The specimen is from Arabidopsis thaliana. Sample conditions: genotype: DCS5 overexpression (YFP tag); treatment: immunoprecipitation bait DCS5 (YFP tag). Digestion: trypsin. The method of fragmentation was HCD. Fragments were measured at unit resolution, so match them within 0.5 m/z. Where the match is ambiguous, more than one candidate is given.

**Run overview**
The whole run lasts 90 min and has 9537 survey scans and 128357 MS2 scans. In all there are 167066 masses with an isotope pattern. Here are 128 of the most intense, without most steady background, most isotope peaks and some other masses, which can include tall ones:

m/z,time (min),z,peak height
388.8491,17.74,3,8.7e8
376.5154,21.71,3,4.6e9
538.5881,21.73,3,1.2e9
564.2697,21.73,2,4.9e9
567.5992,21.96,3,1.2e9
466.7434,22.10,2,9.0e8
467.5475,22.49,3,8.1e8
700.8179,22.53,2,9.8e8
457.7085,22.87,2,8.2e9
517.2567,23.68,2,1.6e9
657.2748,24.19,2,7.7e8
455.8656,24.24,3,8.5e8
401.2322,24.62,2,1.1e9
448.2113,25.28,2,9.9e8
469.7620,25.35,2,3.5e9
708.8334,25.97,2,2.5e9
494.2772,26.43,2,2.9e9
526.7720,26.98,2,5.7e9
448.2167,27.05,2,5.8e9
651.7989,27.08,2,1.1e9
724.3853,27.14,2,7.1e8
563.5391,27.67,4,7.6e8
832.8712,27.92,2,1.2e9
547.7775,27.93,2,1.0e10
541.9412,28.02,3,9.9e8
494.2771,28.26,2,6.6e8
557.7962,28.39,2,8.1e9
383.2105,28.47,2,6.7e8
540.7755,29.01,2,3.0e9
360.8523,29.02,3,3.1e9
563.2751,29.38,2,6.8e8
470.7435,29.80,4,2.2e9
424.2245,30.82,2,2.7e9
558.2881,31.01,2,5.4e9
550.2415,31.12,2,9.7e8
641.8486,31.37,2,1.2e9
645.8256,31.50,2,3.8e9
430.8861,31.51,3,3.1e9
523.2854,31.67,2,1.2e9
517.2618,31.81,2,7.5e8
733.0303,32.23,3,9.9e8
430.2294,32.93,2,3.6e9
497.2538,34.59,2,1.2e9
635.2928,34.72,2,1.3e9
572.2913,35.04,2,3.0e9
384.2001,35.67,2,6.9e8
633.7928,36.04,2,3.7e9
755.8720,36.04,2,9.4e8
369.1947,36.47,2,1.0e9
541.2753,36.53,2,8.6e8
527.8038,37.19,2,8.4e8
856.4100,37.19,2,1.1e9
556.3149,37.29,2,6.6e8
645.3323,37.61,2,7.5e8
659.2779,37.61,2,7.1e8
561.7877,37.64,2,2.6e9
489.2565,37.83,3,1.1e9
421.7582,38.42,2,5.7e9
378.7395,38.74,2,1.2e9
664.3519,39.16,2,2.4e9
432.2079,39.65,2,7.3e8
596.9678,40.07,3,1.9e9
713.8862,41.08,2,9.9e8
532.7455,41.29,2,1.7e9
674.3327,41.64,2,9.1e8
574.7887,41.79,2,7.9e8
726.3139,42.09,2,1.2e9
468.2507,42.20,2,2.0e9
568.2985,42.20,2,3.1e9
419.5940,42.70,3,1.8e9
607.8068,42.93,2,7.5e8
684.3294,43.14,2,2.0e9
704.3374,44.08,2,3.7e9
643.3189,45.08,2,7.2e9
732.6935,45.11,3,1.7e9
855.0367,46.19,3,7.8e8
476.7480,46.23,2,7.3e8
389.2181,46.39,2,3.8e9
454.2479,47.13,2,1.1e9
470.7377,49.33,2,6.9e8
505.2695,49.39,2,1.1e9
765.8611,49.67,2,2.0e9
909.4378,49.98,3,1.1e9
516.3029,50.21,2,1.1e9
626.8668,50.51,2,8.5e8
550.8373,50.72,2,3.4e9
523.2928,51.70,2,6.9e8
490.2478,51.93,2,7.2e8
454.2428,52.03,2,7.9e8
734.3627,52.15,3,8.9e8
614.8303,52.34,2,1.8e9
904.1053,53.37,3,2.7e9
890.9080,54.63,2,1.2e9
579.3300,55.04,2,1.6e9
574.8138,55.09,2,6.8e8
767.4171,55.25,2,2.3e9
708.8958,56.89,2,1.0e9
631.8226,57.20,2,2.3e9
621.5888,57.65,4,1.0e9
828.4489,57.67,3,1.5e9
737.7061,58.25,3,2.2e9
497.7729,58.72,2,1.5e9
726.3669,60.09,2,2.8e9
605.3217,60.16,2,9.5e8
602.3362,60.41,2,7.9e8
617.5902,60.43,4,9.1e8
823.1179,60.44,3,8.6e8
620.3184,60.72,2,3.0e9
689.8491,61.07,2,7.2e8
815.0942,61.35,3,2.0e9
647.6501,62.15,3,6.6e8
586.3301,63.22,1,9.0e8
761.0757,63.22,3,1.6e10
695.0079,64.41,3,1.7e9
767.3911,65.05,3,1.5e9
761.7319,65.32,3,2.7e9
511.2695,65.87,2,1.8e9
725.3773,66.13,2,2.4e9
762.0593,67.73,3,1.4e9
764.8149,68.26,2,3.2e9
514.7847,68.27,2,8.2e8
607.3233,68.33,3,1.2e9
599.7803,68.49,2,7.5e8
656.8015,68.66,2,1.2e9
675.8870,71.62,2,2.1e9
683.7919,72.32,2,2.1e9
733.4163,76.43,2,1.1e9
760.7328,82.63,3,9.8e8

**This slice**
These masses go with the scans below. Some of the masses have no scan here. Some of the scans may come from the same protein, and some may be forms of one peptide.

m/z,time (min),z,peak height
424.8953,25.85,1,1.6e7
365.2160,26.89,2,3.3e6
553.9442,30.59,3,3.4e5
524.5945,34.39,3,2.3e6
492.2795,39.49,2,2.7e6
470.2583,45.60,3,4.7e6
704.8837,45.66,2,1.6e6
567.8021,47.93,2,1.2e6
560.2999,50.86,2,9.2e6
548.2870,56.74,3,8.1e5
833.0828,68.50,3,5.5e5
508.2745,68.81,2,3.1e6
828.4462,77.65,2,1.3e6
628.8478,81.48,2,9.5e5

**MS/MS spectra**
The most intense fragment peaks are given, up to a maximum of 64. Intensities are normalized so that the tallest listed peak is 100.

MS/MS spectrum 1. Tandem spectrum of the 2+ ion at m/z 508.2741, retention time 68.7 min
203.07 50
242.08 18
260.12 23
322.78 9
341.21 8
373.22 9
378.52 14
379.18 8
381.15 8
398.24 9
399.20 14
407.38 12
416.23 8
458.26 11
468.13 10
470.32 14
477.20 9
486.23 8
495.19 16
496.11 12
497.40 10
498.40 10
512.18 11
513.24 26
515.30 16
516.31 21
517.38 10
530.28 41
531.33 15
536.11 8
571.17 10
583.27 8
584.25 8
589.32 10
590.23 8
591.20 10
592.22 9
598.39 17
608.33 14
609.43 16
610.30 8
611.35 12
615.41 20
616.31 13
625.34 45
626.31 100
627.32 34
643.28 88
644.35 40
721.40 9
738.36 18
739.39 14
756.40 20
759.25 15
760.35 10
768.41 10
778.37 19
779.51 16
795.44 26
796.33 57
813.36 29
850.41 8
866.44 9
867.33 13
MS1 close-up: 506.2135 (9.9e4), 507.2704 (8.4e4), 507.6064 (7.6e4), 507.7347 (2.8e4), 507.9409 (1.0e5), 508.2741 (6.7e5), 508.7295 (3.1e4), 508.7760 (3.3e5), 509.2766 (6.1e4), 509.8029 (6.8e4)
Fragment assignments: 203.07: y2, 260.12: y3, 373.22: y4, 486.23: y5, 416.23: b4, 530.28: b5, 643.28: b6, 756.40: b7, 813.36: b8, 242.08: y3-H2O, 583.27: y6-NH3, 398.24: b4-H2O, 399.20: b4-NH3, 512.18: b5-H2O, 625.34: b6-H2O, 738.36: b7-H2O, 796.33: b8-NH3, 866.44: b9-H2O, 531.33: b5 M+1, 644.35: b6 M+1
Candidates, best first:
1. QGTENLLGAL, 99%
Source protein: Lipoamide acyltransferase component of branched-chain alpha-keto acid dehydrogenase complex, mitochondrial (BCE2, Q9M7Z1)

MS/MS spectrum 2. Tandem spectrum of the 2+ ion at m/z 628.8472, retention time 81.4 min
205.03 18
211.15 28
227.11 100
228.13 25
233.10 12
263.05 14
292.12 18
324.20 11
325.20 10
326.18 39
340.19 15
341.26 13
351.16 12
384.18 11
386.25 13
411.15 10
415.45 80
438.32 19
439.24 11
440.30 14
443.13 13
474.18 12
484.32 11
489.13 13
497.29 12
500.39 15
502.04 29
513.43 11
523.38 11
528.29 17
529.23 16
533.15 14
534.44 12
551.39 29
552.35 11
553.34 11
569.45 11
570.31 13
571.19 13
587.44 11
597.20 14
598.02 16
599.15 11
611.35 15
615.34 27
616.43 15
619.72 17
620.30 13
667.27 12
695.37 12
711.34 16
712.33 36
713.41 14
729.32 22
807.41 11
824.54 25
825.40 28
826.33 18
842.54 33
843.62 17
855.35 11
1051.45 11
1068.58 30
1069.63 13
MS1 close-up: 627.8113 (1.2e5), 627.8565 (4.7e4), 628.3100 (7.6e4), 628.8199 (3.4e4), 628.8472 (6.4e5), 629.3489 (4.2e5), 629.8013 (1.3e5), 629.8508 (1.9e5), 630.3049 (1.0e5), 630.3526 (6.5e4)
Fragment assignments: 415.45: y4, 528.29: y5, 205.03: b2, 292.12: b3, 615.34: b6, 729.32: b7, 842.54: b8, 1068.58: b10, 484.32: b5-H2O, 711.34: b7-H2O, 712.33: b7-NH3, 824.54: b8-H2O, 825.40: b8-NH3, 1051.45: b10-NH3, 474.18: a5, 619.72: precursor-H2O++, 713.41: b7-NH3 M+1, 826.33: b8-NH3 M+1, 843.62: b8 M+1, 1069.63: b10 M+1
Candidates, best first:
1. FGSPLLNLPEVA, 99%
Source protein: Lipoamide acyltransferase component of branched-chain alpha-keto acid dehydrogenase complex, mitochondrial (BCE2, Q9M7Z1)

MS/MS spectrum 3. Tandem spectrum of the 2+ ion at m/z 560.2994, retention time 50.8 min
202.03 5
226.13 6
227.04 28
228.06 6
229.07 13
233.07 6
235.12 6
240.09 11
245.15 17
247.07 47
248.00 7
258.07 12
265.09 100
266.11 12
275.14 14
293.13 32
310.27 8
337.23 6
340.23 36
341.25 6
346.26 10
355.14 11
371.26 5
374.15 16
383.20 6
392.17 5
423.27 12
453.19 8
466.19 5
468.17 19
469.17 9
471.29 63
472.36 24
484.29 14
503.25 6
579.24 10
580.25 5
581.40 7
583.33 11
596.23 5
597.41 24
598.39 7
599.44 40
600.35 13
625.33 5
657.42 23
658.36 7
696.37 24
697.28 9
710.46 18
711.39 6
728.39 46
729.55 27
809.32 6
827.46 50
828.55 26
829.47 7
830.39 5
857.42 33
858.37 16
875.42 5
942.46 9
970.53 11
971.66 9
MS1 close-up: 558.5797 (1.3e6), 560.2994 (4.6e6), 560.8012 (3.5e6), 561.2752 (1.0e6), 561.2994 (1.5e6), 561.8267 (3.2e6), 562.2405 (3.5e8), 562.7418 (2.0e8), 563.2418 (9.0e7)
Fragment assignments: 245.15: y2, 471.29: y4, 599.44: y5, 728.39: y6, 827.46: y7, 293.13: b2, 392.17: b3, 875.42: b7, 453.19: y4-H2O, 581.40: y5-H2O, 275.14: b2-H2O, 503.25: b4-H2O, 857.42: b7-H2O, 970.53: b8-H2O, 265.09: a2, 374.15: b3-H2O or y3, 472.36: y4 M+1, 600.35: y5 M+1, 729.55: y6 M+1, 828.55: y7 M+1, 971.66: b8-H2O M+1
Candidates, best first:
1. EYVEKPELL, 99%
Source protein: Lipoamide acyltransferase component of branched-chain alpha-keto acid dehydrogenase complex, mitochondrial (BCE2, Q9M7Z1)

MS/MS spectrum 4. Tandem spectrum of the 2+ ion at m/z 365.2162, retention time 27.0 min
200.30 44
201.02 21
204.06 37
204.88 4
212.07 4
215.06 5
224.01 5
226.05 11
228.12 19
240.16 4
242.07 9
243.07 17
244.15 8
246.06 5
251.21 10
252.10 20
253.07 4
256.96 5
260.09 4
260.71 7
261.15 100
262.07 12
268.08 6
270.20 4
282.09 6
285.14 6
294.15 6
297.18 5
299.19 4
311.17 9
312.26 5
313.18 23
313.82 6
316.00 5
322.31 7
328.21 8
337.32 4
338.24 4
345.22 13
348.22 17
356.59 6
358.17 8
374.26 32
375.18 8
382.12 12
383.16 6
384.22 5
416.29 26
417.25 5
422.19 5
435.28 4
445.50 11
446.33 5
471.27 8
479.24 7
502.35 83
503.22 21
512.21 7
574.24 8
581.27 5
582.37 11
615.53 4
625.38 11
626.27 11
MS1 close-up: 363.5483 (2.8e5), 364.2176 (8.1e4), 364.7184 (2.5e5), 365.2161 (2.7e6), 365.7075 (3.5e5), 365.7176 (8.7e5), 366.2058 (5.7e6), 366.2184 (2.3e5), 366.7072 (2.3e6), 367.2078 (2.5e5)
Fragment assignments: 204.06: y2, 261.15: y3, 374.26: y4, 502.35: y6, 228.12: b2, 285.14: b3, 268.08: b3-NH3, 338.24: b4-H2O, 200.30: a2, 375.18: y4 M+1, 503.22: y6 M+1
Candidates, best first:
1. NIGAIGGK, 99%
Source protein: Lipoamide acyltransferase component of branched-chain alpha-keto acid dehydrogenase complex, mitochondrial (BCE2, Q9M7Z1)

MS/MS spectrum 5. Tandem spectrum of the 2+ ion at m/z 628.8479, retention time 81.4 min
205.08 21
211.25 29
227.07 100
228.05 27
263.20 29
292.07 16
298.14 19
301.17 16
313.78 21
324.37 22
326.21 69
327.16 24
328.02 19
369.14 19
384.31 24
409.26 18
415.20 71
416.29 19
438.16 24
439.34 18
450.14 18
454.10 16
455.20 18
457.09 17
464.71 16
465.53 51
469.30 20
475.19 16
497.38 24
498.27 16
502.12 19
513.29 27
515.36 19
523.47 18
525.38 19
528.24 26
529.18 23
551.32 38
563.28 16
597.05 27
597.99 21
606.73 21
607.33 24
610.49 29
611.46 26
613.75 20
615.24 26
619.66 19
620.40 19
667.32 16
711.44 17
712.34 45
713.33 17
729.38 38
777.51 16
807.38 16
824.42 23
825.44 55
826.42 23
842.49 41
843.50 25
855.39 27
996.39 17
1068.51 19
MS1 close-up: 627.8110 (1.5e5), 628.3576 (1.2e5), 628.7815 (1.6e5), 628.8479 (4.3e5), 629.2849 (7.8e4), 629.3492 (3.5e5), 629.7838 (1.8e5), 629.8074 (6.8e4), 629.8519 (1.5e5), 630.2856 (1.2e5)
The same precursor as scan 2 and at about the same time. Shared peaks include that scan's b2, b3, b7, b8, b10, y4 and y5.
Fragment assignments: 415.20: y4, 528.24: y5, 205.08: b2, 292.07: b3, 502.12: b5, 729.38: b7, 842.49: b8, 1068.51: b10, 711.44: b7-H2O, 712.34: b7-NH3, 824.42: b8-H2O, 825.44: b8-NH3, 416.29: y4 M+1, 713.33: b7-NH3 M+1, 826.42: b8-NH3 M+1, 843.50: b8 M+1
Candidates, best first:
1. FGSPLLNLPEVA, 99%
Source protein: Lipoamide acyltransferase component of branched-chain alpha-keto acid dehydrogenase complex, mitochondrial (BCE2, Q9M7Z1)

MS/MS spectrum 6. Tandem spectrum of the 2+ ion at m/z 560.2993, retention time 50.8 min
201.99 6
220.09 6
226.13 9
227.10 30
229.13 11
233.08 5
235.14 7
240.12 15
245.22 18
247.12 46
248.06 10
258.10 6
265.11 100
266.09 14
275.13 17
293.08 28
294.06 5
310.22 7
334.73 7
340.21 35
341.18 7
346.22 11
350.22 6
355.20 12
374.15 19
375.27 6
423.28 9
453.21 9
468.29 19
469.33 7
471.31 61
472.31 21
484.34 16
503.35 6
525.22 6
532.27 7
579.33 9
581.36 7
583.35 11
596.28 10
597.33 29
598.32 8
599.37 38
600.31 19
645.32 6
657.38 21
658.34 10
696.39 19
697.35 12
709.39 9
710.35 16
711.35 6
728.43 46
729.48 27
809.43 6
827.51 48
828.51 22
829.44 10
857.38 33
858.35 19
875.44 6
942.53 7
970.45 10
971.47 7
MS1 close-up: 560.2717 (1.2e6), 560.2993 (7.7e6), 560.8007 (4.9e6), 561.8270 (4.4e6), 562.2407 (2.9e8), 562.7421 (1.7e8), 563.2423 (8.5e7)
The same precursor as scan 3 and at about the same time. Shared peaks include scan 3's b2, b7, y2, y4, y5, y6 and y7.
Fragment assignments: 245.22: y2, 471.31: y4, 599.37: y5, 728.43: y6, 827.51: y7, 293.08: b2, 875.44: b7, 227.10: y2-H2O, 581.36: y5-H2O, 809.43: y7-H2O, 275.13: b2-H2O, 503.35: b4-H2O, 857.38: b7-H2O, 970.45: b8-H2O, 265.11: a2, 374.15: b3-H2O or y3, 472.31: y4 M+1, 600.31: y5 M+1, 729.48: y6 M+1, 828.51: y7 M+1
Candidates, best first:
1. EYVEKPELL, 99%
Source protein: Lipoamide acyltransferase component of branched-chain alpha-keto acid dehydrogenase complex, mitochondrial (BCE2, Q9M7Z1)

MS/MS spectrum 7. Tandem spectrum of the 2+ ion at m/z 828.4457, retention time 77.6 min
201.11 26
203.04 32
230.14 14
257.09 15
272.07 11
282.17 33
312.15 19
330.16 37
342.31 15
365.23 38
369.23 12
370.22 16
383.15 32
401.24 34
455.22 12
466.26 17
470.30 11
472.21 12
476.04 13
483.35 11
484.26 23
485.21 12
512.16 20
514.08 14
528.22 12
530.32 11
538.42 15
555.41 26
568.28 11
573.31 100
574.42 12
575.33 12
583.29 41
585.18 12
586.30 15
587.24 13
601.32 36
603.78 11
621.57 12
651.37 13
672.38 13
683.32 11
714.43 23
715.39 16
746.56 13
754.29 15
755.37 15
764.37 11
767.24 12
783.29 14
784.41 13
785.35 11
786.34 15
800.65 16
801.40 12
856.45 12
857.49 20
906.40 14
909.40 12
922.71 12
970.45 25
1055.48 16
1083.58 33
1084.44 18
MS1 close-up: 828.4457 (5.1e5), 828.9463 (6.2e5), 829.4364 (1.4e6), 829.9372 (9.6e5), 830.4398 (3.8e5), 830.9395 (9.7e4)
Fragment assignments: 573.31: y6, 201.11: b2, 330.16: b3, 401.24: b4, 530.32: b5, 601.32: b6, 714.43: b7, 856.45: b9, 970.45: b10, 1083.58: b11, 312.15: b3-H2O, 383.15: b4-H2O, 512.16: b5-H2O, 583.29: b6-H2O, 1055.48: y11 or a11, 574.42: y6 M+1, 1084.44: b11 M+1
Candidates, best first:
1. SLEAEAIAANIPALTTA, 99%
Source protein: At1g50450/F11F12_20 (At1g50450, Q94BZ0)

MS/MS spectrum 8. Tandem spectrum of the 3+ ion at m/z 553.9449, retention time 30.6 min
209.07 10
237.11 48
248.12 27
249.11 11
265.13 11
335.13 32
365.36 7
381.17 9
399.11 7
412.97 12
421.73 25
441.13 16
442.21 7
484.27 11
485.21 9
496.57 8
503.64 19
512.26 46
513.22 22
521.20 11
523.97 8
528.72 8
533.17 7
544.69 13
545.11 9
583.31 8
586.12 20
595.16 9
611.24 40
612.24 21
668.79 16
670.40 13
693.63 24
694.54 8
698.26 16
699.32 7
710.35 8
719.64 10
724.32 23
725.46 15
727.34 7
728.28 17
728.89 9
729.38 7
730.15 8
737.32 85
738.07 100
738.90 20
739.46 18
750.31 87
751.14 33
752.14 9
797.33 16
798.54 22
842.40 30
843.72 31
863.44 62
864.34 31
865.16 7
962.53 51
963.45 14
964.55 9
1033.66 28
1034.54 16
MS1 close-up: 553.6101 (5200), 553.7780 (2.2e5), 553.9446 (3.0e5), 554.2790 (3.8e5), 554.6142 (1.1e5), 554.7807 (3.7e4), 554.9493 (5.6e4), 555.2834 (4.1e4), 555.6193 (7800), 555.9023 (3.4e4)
Fragment assignments: 248.12: y2, 335.13: y3, 521.20: y5, 750.31: y8, 863.44: y9, 962.53: y10, 1033.66: y11, 586.12: y12++, 737.32: y15++, 698.26: b7, 797.33: b8, 399.11: b8++, 484.27: b10++, 699.32: b7 M+1, 751.14: y8 M+1, 864.34: y9 M+1, 963.45: y10 M+1, 1034.54: y11 M+1
Candidates, best first:
1. SVSSEHAVIGGDSVSTK, 99%
Source protein: Lipoamide acyltransferase component of branched-chain alpha-keto acid dehydrogenase complex, mitochondrial (BCE2, Q9M7Z1)

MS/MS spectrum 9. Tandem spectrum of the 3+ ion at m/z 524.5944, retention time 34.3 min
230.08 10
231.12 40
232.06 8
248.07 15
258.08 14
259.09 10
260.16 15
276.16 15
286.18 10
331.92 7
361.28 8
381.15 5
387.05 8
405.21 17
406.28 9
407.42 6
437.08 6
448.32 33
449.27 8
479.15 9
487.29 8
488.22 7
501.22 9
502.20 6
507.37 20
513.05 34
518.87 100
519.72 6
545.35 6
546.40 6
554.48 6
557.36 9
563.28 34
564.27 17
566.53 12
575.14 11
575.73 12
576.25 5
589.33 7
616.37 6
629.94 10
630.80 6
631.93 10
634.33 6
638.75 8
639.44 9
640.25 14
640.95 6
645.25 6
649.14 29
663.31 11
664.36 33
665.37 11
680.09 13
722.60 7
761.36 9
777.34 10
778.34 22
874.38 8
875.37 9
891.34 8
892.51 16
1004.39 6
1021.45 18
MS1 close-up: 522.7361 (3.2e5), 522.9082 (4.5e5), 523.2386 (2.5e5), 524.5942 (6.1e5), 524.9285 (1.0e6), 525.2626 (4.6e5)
Fragment assignments: 260.16: y2, 361.28: y3, 448.32: y4, 563.28: y5, 664.36: y6, 778.34: y7, 892.51: y8, 1021.45: y9, 575.73: y10++, 649.14: y11++, 722.60: y12++, 276.16: b2, 545.35: y5-H2O, 761.36: y7-NH3, 874.38: y8-H2O, 875.37: y8-NH3, 1004.39: y9-NH3, 258.08: b2-H2O, 405.21: b3-H2O, 663.31: b5-NH3, 777.34: b6-NH3, 891.34: b7-NH3, 248.07: a2, 518.87: precursor-H2O+++, 449.27: y4 M+1, 665.37: y6 M+1
Candidates, best first:
1. QFFKENNTDSTIK, 99%
Source protein: Lipoamide acyltransferase component of branched-chain alpha-keto acid dehydrogenase complex, mitochondrial (BCE2, Q9M7Z1)

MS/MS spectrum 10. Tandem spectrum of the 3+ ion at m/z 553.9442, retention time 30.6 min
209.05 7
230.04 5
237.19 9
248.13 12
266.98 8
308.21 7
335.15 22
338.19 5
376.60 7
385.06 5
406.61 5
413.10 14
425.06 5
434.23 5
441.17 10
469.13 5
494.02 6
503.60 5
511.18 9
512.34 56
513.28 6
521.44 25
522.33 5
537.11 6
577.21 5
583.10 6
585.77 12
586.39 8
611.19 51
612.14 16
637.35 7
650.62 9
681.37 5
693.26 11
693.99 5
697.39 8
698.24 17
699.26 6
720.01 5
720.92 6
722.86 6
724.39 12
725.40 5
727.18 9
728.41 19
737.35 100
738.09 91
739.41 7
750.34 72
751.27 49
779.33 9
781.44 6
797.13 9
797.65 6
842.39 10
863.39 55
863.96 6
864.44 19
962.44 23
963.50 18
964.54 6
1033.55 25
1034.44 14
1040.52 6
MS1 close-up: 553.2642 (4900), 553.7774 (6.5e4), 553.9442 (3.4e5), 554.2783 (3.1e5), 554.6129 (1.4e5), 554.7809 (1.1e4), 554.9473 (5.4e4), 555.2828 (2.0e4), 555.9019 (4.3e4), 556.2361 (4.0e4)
The same precursor as scan 8 and at about the same time. Shared peaks include that scan's y2, y3, y8, y9, y10, y11, y12++ and y15++.
Fragment assignments: 248.13: y2, 335.15: y3, 434.23: y4, 693.26: y7, 750.34: y8, 863.39: y9, 962.44: y10, 1033.55: y11, 585.77: y12++, 650.62: y13++, 693.99: y14++, 737.35: y15++, 698.24: b7, 230.04: y2-H2O, 728.41: y15-H2O++, 779.33: b8-H2O, 699.26: b7 M+1, 1034.44: y11 M+1
Candidates, best first:
1. SVSSEHAVIGGDSVSTK, 99%
Source protein: Lipoamide acyltransferase component of branched-chain alpha-keto acid dehydrogenase complex, mitochondrial (BCE2, Q9M7Z1)

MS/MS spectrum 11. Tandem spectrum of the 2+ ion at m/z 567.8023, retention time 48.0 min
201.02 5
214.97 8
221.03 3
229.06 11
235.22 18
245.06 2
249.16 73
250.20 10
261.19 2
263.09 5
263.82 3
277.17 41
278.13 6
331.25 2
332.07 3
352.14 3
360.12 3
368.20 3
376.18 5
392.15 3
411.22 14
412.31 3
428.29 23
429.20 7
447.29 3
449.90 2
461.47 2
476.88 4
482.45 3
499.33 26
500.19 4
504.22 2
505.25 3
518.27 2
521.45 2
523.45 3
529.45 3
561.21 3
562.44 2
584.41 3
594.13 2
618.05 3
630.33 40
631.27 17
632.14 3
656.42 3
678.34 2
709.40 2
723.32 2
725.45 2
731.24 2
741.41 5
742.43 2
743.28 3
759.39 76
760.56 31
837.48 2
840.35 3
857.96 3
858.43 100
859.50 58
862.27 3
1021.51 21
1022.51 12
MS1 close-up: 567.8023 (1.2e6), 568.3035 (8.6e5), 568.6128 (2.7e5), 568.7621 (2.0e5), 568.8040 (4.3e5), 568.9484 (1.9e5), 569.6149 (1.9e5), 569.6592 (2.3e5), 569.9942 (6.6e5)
Fragment assignments: 331.25: y3, 428.29: y4, 499.33: y5, 630.33: y6, 759.39: y7, 858.43: y8, 1021.51: y9, 277.17: b2, 376.18: b3, 505.25: b4, 411.22: y4-NH3, 741.41: y7-H2O, 840.35: y8-H2O, 249.16: a2, 412.31: y4-NH3 M+1, 429.20: y4 M+1, 500.19: y5 M+1, 631.27: y6 M+1, 760.56: y7 M+1, 859.50: y8 M+1, 1022.51: y9 M+1
Candidates, best first:
1. IYVEMAPGVR, 99%
Source protein: Probable N-acetyl-gamma-glutamyl-phosphate reductase, chloroplastic (At2g19940, Q93Z70)

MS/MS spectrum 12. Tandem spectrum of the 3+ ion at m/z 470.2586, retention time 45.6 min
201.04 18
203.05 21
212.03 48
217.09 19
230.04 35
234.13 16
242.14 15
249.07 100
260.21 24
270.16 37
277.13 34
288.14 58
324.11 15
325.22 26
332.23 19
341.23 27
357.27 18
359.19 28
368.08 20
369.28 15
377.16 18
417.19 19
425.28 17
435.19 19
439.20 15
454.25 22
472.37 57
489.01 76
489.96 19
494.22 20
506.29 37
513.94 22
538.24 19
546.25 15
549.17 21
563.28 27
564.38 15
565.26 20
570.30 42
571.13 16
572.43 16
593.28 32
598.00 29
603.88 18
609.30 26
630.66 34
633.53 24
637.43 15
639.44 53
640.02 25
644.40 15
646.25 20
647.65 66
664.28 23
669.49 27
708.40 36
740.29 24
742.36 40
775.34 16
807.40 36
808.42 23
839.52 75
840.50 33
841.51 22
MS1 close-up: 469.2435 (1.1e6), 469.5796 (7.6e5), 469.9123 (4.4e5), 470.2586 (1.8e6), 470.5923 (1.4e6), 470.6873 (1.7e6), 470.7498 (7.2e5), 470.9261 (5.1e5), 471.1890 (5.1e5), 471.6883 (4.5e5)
Fragment assignments: 260.21: y2, 669.49: y6, 489.01: y9++, 603.88: y11++, 639.44: y12++, 203.05: b2, 740.29: b7, 357.27: y3-NH3, 570.30: b5 or y5, 839.52: y8 or b8
Candidates, best first:
1. MATEHGLVVPNIK, 99%
Source protein: Lipoamide acyltransferase component of branched-chain alpha-keto acid dehydrogenase complex, mitochondrial (BCE2, Q9M7Z1)

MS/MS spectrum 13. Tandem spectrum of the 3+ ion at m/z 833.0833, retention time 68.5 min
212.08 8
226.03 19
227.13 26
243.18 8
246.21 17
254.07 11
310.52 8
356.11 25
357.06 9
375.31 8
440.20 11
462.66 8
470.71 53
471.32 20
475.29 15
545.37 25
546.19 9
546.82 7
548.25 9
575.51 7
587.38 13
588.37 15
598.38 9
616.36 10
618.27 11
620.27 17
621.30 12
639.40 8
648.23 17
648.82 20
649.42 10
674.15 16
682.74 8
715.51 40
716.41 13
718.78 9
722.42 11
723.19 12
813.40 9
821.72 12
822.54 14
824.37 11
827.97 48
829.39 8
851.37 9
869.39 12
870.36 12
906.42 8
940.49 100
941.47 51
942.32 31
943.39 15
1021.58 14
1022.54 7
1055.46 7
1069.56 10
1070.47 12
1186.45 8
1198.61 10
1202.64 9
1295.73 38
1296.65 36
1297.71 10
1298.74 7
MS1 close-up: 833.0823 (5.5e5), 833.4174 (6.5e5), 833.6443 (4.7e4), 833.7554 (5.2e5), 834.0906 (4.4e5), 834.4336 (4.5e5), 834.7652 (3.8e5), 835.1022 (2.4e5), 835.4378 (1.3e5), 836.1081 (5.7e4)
Fragment assignments: 246.21: y2, 375.31: y3, 545.37: y5, 715.51: y7, 940.49: y9, 470.71: y9++, 1069.56: y10, 1198.61: y11, 1295.73: y12, 648.82: y12++, 243.18: b2, 616.36: b6, 869.39: b9, 1055.46: b10, 1202.64: b11, 827.97: b15++, 639.40: y12-H2O++, 598.38: b6-H2O, 588.37: a6, 546.19: y5 M+1, 716.41: y7 M+1, 941.47: y9 M+1, 1296.65: y12 M+1
Candidates, best first:
1. LEGSTQPGVWFPEEPQGIAVEAR, 99%
Source protein: At1g50450/F11F12_20 (At1g50450, Q94BZ0)

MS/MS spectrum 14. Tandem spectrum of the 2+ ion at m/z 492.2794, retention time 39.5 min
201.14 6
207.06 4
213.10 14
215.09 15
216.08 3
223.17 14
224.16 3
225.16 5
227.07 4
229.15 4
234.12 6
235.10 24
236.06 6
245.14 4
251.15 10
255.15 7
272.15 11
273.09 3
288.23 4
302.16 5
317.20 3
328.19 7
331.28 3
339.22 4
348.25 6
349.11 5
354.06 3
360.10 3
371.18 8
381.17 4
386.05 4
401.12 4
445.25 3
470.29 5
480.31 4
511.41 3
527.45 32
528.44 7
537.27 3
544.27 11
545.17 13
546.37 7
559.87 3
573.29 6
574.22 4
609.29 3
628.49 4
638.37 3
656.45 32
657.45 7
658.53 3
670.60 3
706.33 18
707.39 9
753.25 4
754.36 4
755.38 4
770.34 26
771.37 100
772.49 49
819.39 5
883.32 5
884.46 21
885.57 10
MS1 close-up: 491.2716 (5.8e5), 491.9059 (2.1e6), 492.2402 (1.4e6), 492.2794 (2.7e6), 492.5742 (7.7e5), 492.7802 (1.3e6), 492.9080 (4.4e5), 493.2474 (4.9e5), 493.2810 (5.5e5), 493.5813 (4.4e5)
Fragment assignments: 272.15: y2, 371.18: y3, 470.29: y4, 527.45: y5, 656.45: y6, 771.37: y7, 884.46: y8, 213.10: b2, 328.19: b3, 255.15: y2-NH3, 638.37: y6-H2O, 754.36: y7-NH3, 528.44: y5 M+1, 657.45: y6 M+1, 772.49: y7 M+1, 885.57: y8 M+1
Candidates, best first:
1. VLDEGVVPR, 99%
Source protein: Probable N-acetyl-gamma-glutamyl-phosphate reductase, chloroplastic (At2g19940, Q93Z70)

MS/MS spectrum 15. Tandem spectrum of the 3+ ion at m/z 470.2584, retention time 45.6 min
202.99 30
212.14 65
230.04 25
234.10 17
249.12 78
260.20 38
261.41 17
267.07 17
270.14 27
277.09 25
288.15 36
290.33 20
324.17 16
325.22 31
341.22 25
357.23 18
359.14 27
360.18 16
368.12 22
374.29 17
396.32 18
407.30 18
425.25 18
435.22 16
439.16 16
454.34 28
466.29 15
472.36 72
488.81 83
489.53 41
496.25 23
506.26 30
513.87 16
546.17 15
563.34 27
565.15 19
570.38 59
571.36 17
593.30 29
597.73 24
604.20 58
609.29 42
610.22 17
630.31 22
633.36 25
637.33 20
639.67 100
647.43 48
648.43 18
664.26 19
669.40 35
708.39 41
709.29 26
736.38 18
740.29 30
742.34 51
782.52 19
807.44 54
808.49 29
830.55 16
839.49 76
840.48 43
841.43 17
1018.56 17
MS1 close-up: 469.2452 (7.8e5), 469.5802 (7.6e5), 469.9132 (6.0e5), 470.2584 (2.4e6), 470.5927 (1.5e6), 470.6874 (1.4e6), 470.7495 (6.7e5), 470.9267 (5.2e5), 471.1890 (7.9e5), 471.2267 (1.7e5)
The same precursor as scan 12 and at about the same time. Shared peaks include that scan's b2, b7, y2, y6, y9++, y11++ and y12++.
Fragment assignments: 260.20: y2, 374.29: y3, 570.38: y5, 669.40: y6, 782.52: y7, 839.49: y8, 488.81: y9++, 604.20: y11++, 639.67: y12++, 202.99: b2, 740.29: b7, 357.23: y3-NH3, 571.36: y5 M+1, 840.48: y8 M+1
Candidates, best first:
1. MATEHGLVVPNIK, 99%
Source protein: Lipoamide acyltransferase component of branched-chain alpha-keto acid dehydrogenase complex, mitochondrial (BCE2, Q9M7Z1)

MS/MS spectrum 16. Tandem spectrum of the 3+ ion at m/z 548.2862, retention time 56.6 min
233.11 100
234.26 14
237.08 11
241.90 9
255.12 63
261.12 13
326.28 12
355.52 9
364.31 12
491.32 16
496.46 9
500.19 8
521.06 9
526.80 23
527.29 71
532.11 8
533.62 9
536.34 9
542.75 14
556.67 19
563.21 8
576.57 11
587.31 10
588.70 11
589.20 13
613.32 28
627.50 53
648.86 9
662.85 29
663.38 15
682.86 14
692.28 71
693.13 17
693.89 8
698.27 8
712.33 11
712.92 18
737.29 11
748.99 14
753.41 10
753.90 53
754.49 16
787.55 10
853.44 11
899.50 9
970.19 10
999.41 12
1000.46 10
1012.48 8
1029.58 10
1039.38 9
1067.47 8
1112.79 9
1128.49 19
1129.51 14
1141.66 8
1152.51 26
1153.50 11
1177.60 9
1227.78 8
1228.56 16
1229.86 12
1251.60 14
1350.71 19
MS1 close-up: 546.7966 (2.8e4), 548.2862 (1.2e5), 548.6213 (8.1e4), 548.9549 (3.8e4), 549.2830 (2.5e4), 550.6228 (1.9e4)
Fragment assignments: 255.12: y2, 533.62: y9++, 1152.51: y10, 627.50: y11++, 692.28: y12++, 261.12: b2, 491.32: b4, 589.20: b10++, 237.08: y2-H2O, 233.11: a2, 663.38: y6-H2O or a6, 1153.50: y10 M+1
Candidates, best first:
1. M[+15.9949]LETSLRDVDLVVH, 50%
Source protein: At1g50450/F11F12_20 (At1g50450, Q94BZ0), if the peptide is right

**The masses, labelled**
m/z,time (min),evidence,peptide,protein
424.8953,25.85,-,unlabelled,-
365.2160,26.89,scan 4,NIGAIGGK,BCE2
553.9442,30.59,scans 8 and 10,SVSSEHAVIGGDSVSTK,BCE2
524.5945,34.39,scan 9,QFFKENNTDSTIK,BCE2
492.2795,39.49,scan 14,VLDEGVVPR,At2g19940
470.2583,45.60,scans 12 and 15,MATEHGLVVPNIK,BCE2
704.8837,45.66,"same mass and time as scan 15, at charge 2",MATEHGLVVPNIK,BCE2
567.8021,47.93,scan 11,IYVEMAPGVR,At2g19940
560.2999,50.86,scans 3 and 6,EYVEKPELL,BCE2
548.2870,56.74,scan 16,M[+15.9949]LETSLRDVDLVVH (uncertain),"At1g50450/F11F12_20 (Q94BZ0), if the peptide is right"
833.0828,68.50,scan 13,LEGSTQPGVWFPEEPQGIAVEAR,At1g50450/F11F12_20 (Q94BZ0)
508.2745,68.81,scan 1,QGTENLLGAL,BCE2
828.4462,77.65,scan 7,SLEAEAIAANIPALTTA,At1g50450/F11F12_20 (Q94BZ0)
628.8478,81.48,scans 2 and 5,FGSPLLNLPEVA,BCE2

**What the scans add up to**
- Scans 1, 2, 3, 4, 5, 6, 8, 9, 10, 12 and 15: 7 peptides of Lipoamide acyltransferase component of branched-chain alpha-keto acid dehydrogenase complex, mitochondrial (BCE2, Q9M7Z1). These scans cover residues 174-183, 229-245, 293-305, 349-361, 401-420 and 470-478 of its 483 residues.
- Scans 7 and 13: 2 peptides of At1g50450/F11F12_20 (At1g50450, Q94BZ0). These scans cover residues 152-168 and 370-392 of its 428 residues. Scan 16 may belong here too.
- Scans 11 and 14: 2 peptides of Probable N-acetyl-gamma-glutamyl-phosphate reductase, chloroplastic (At2g19940, Q93Z70). These scans cover residues 301-310 and 330-338 of its 401 residues.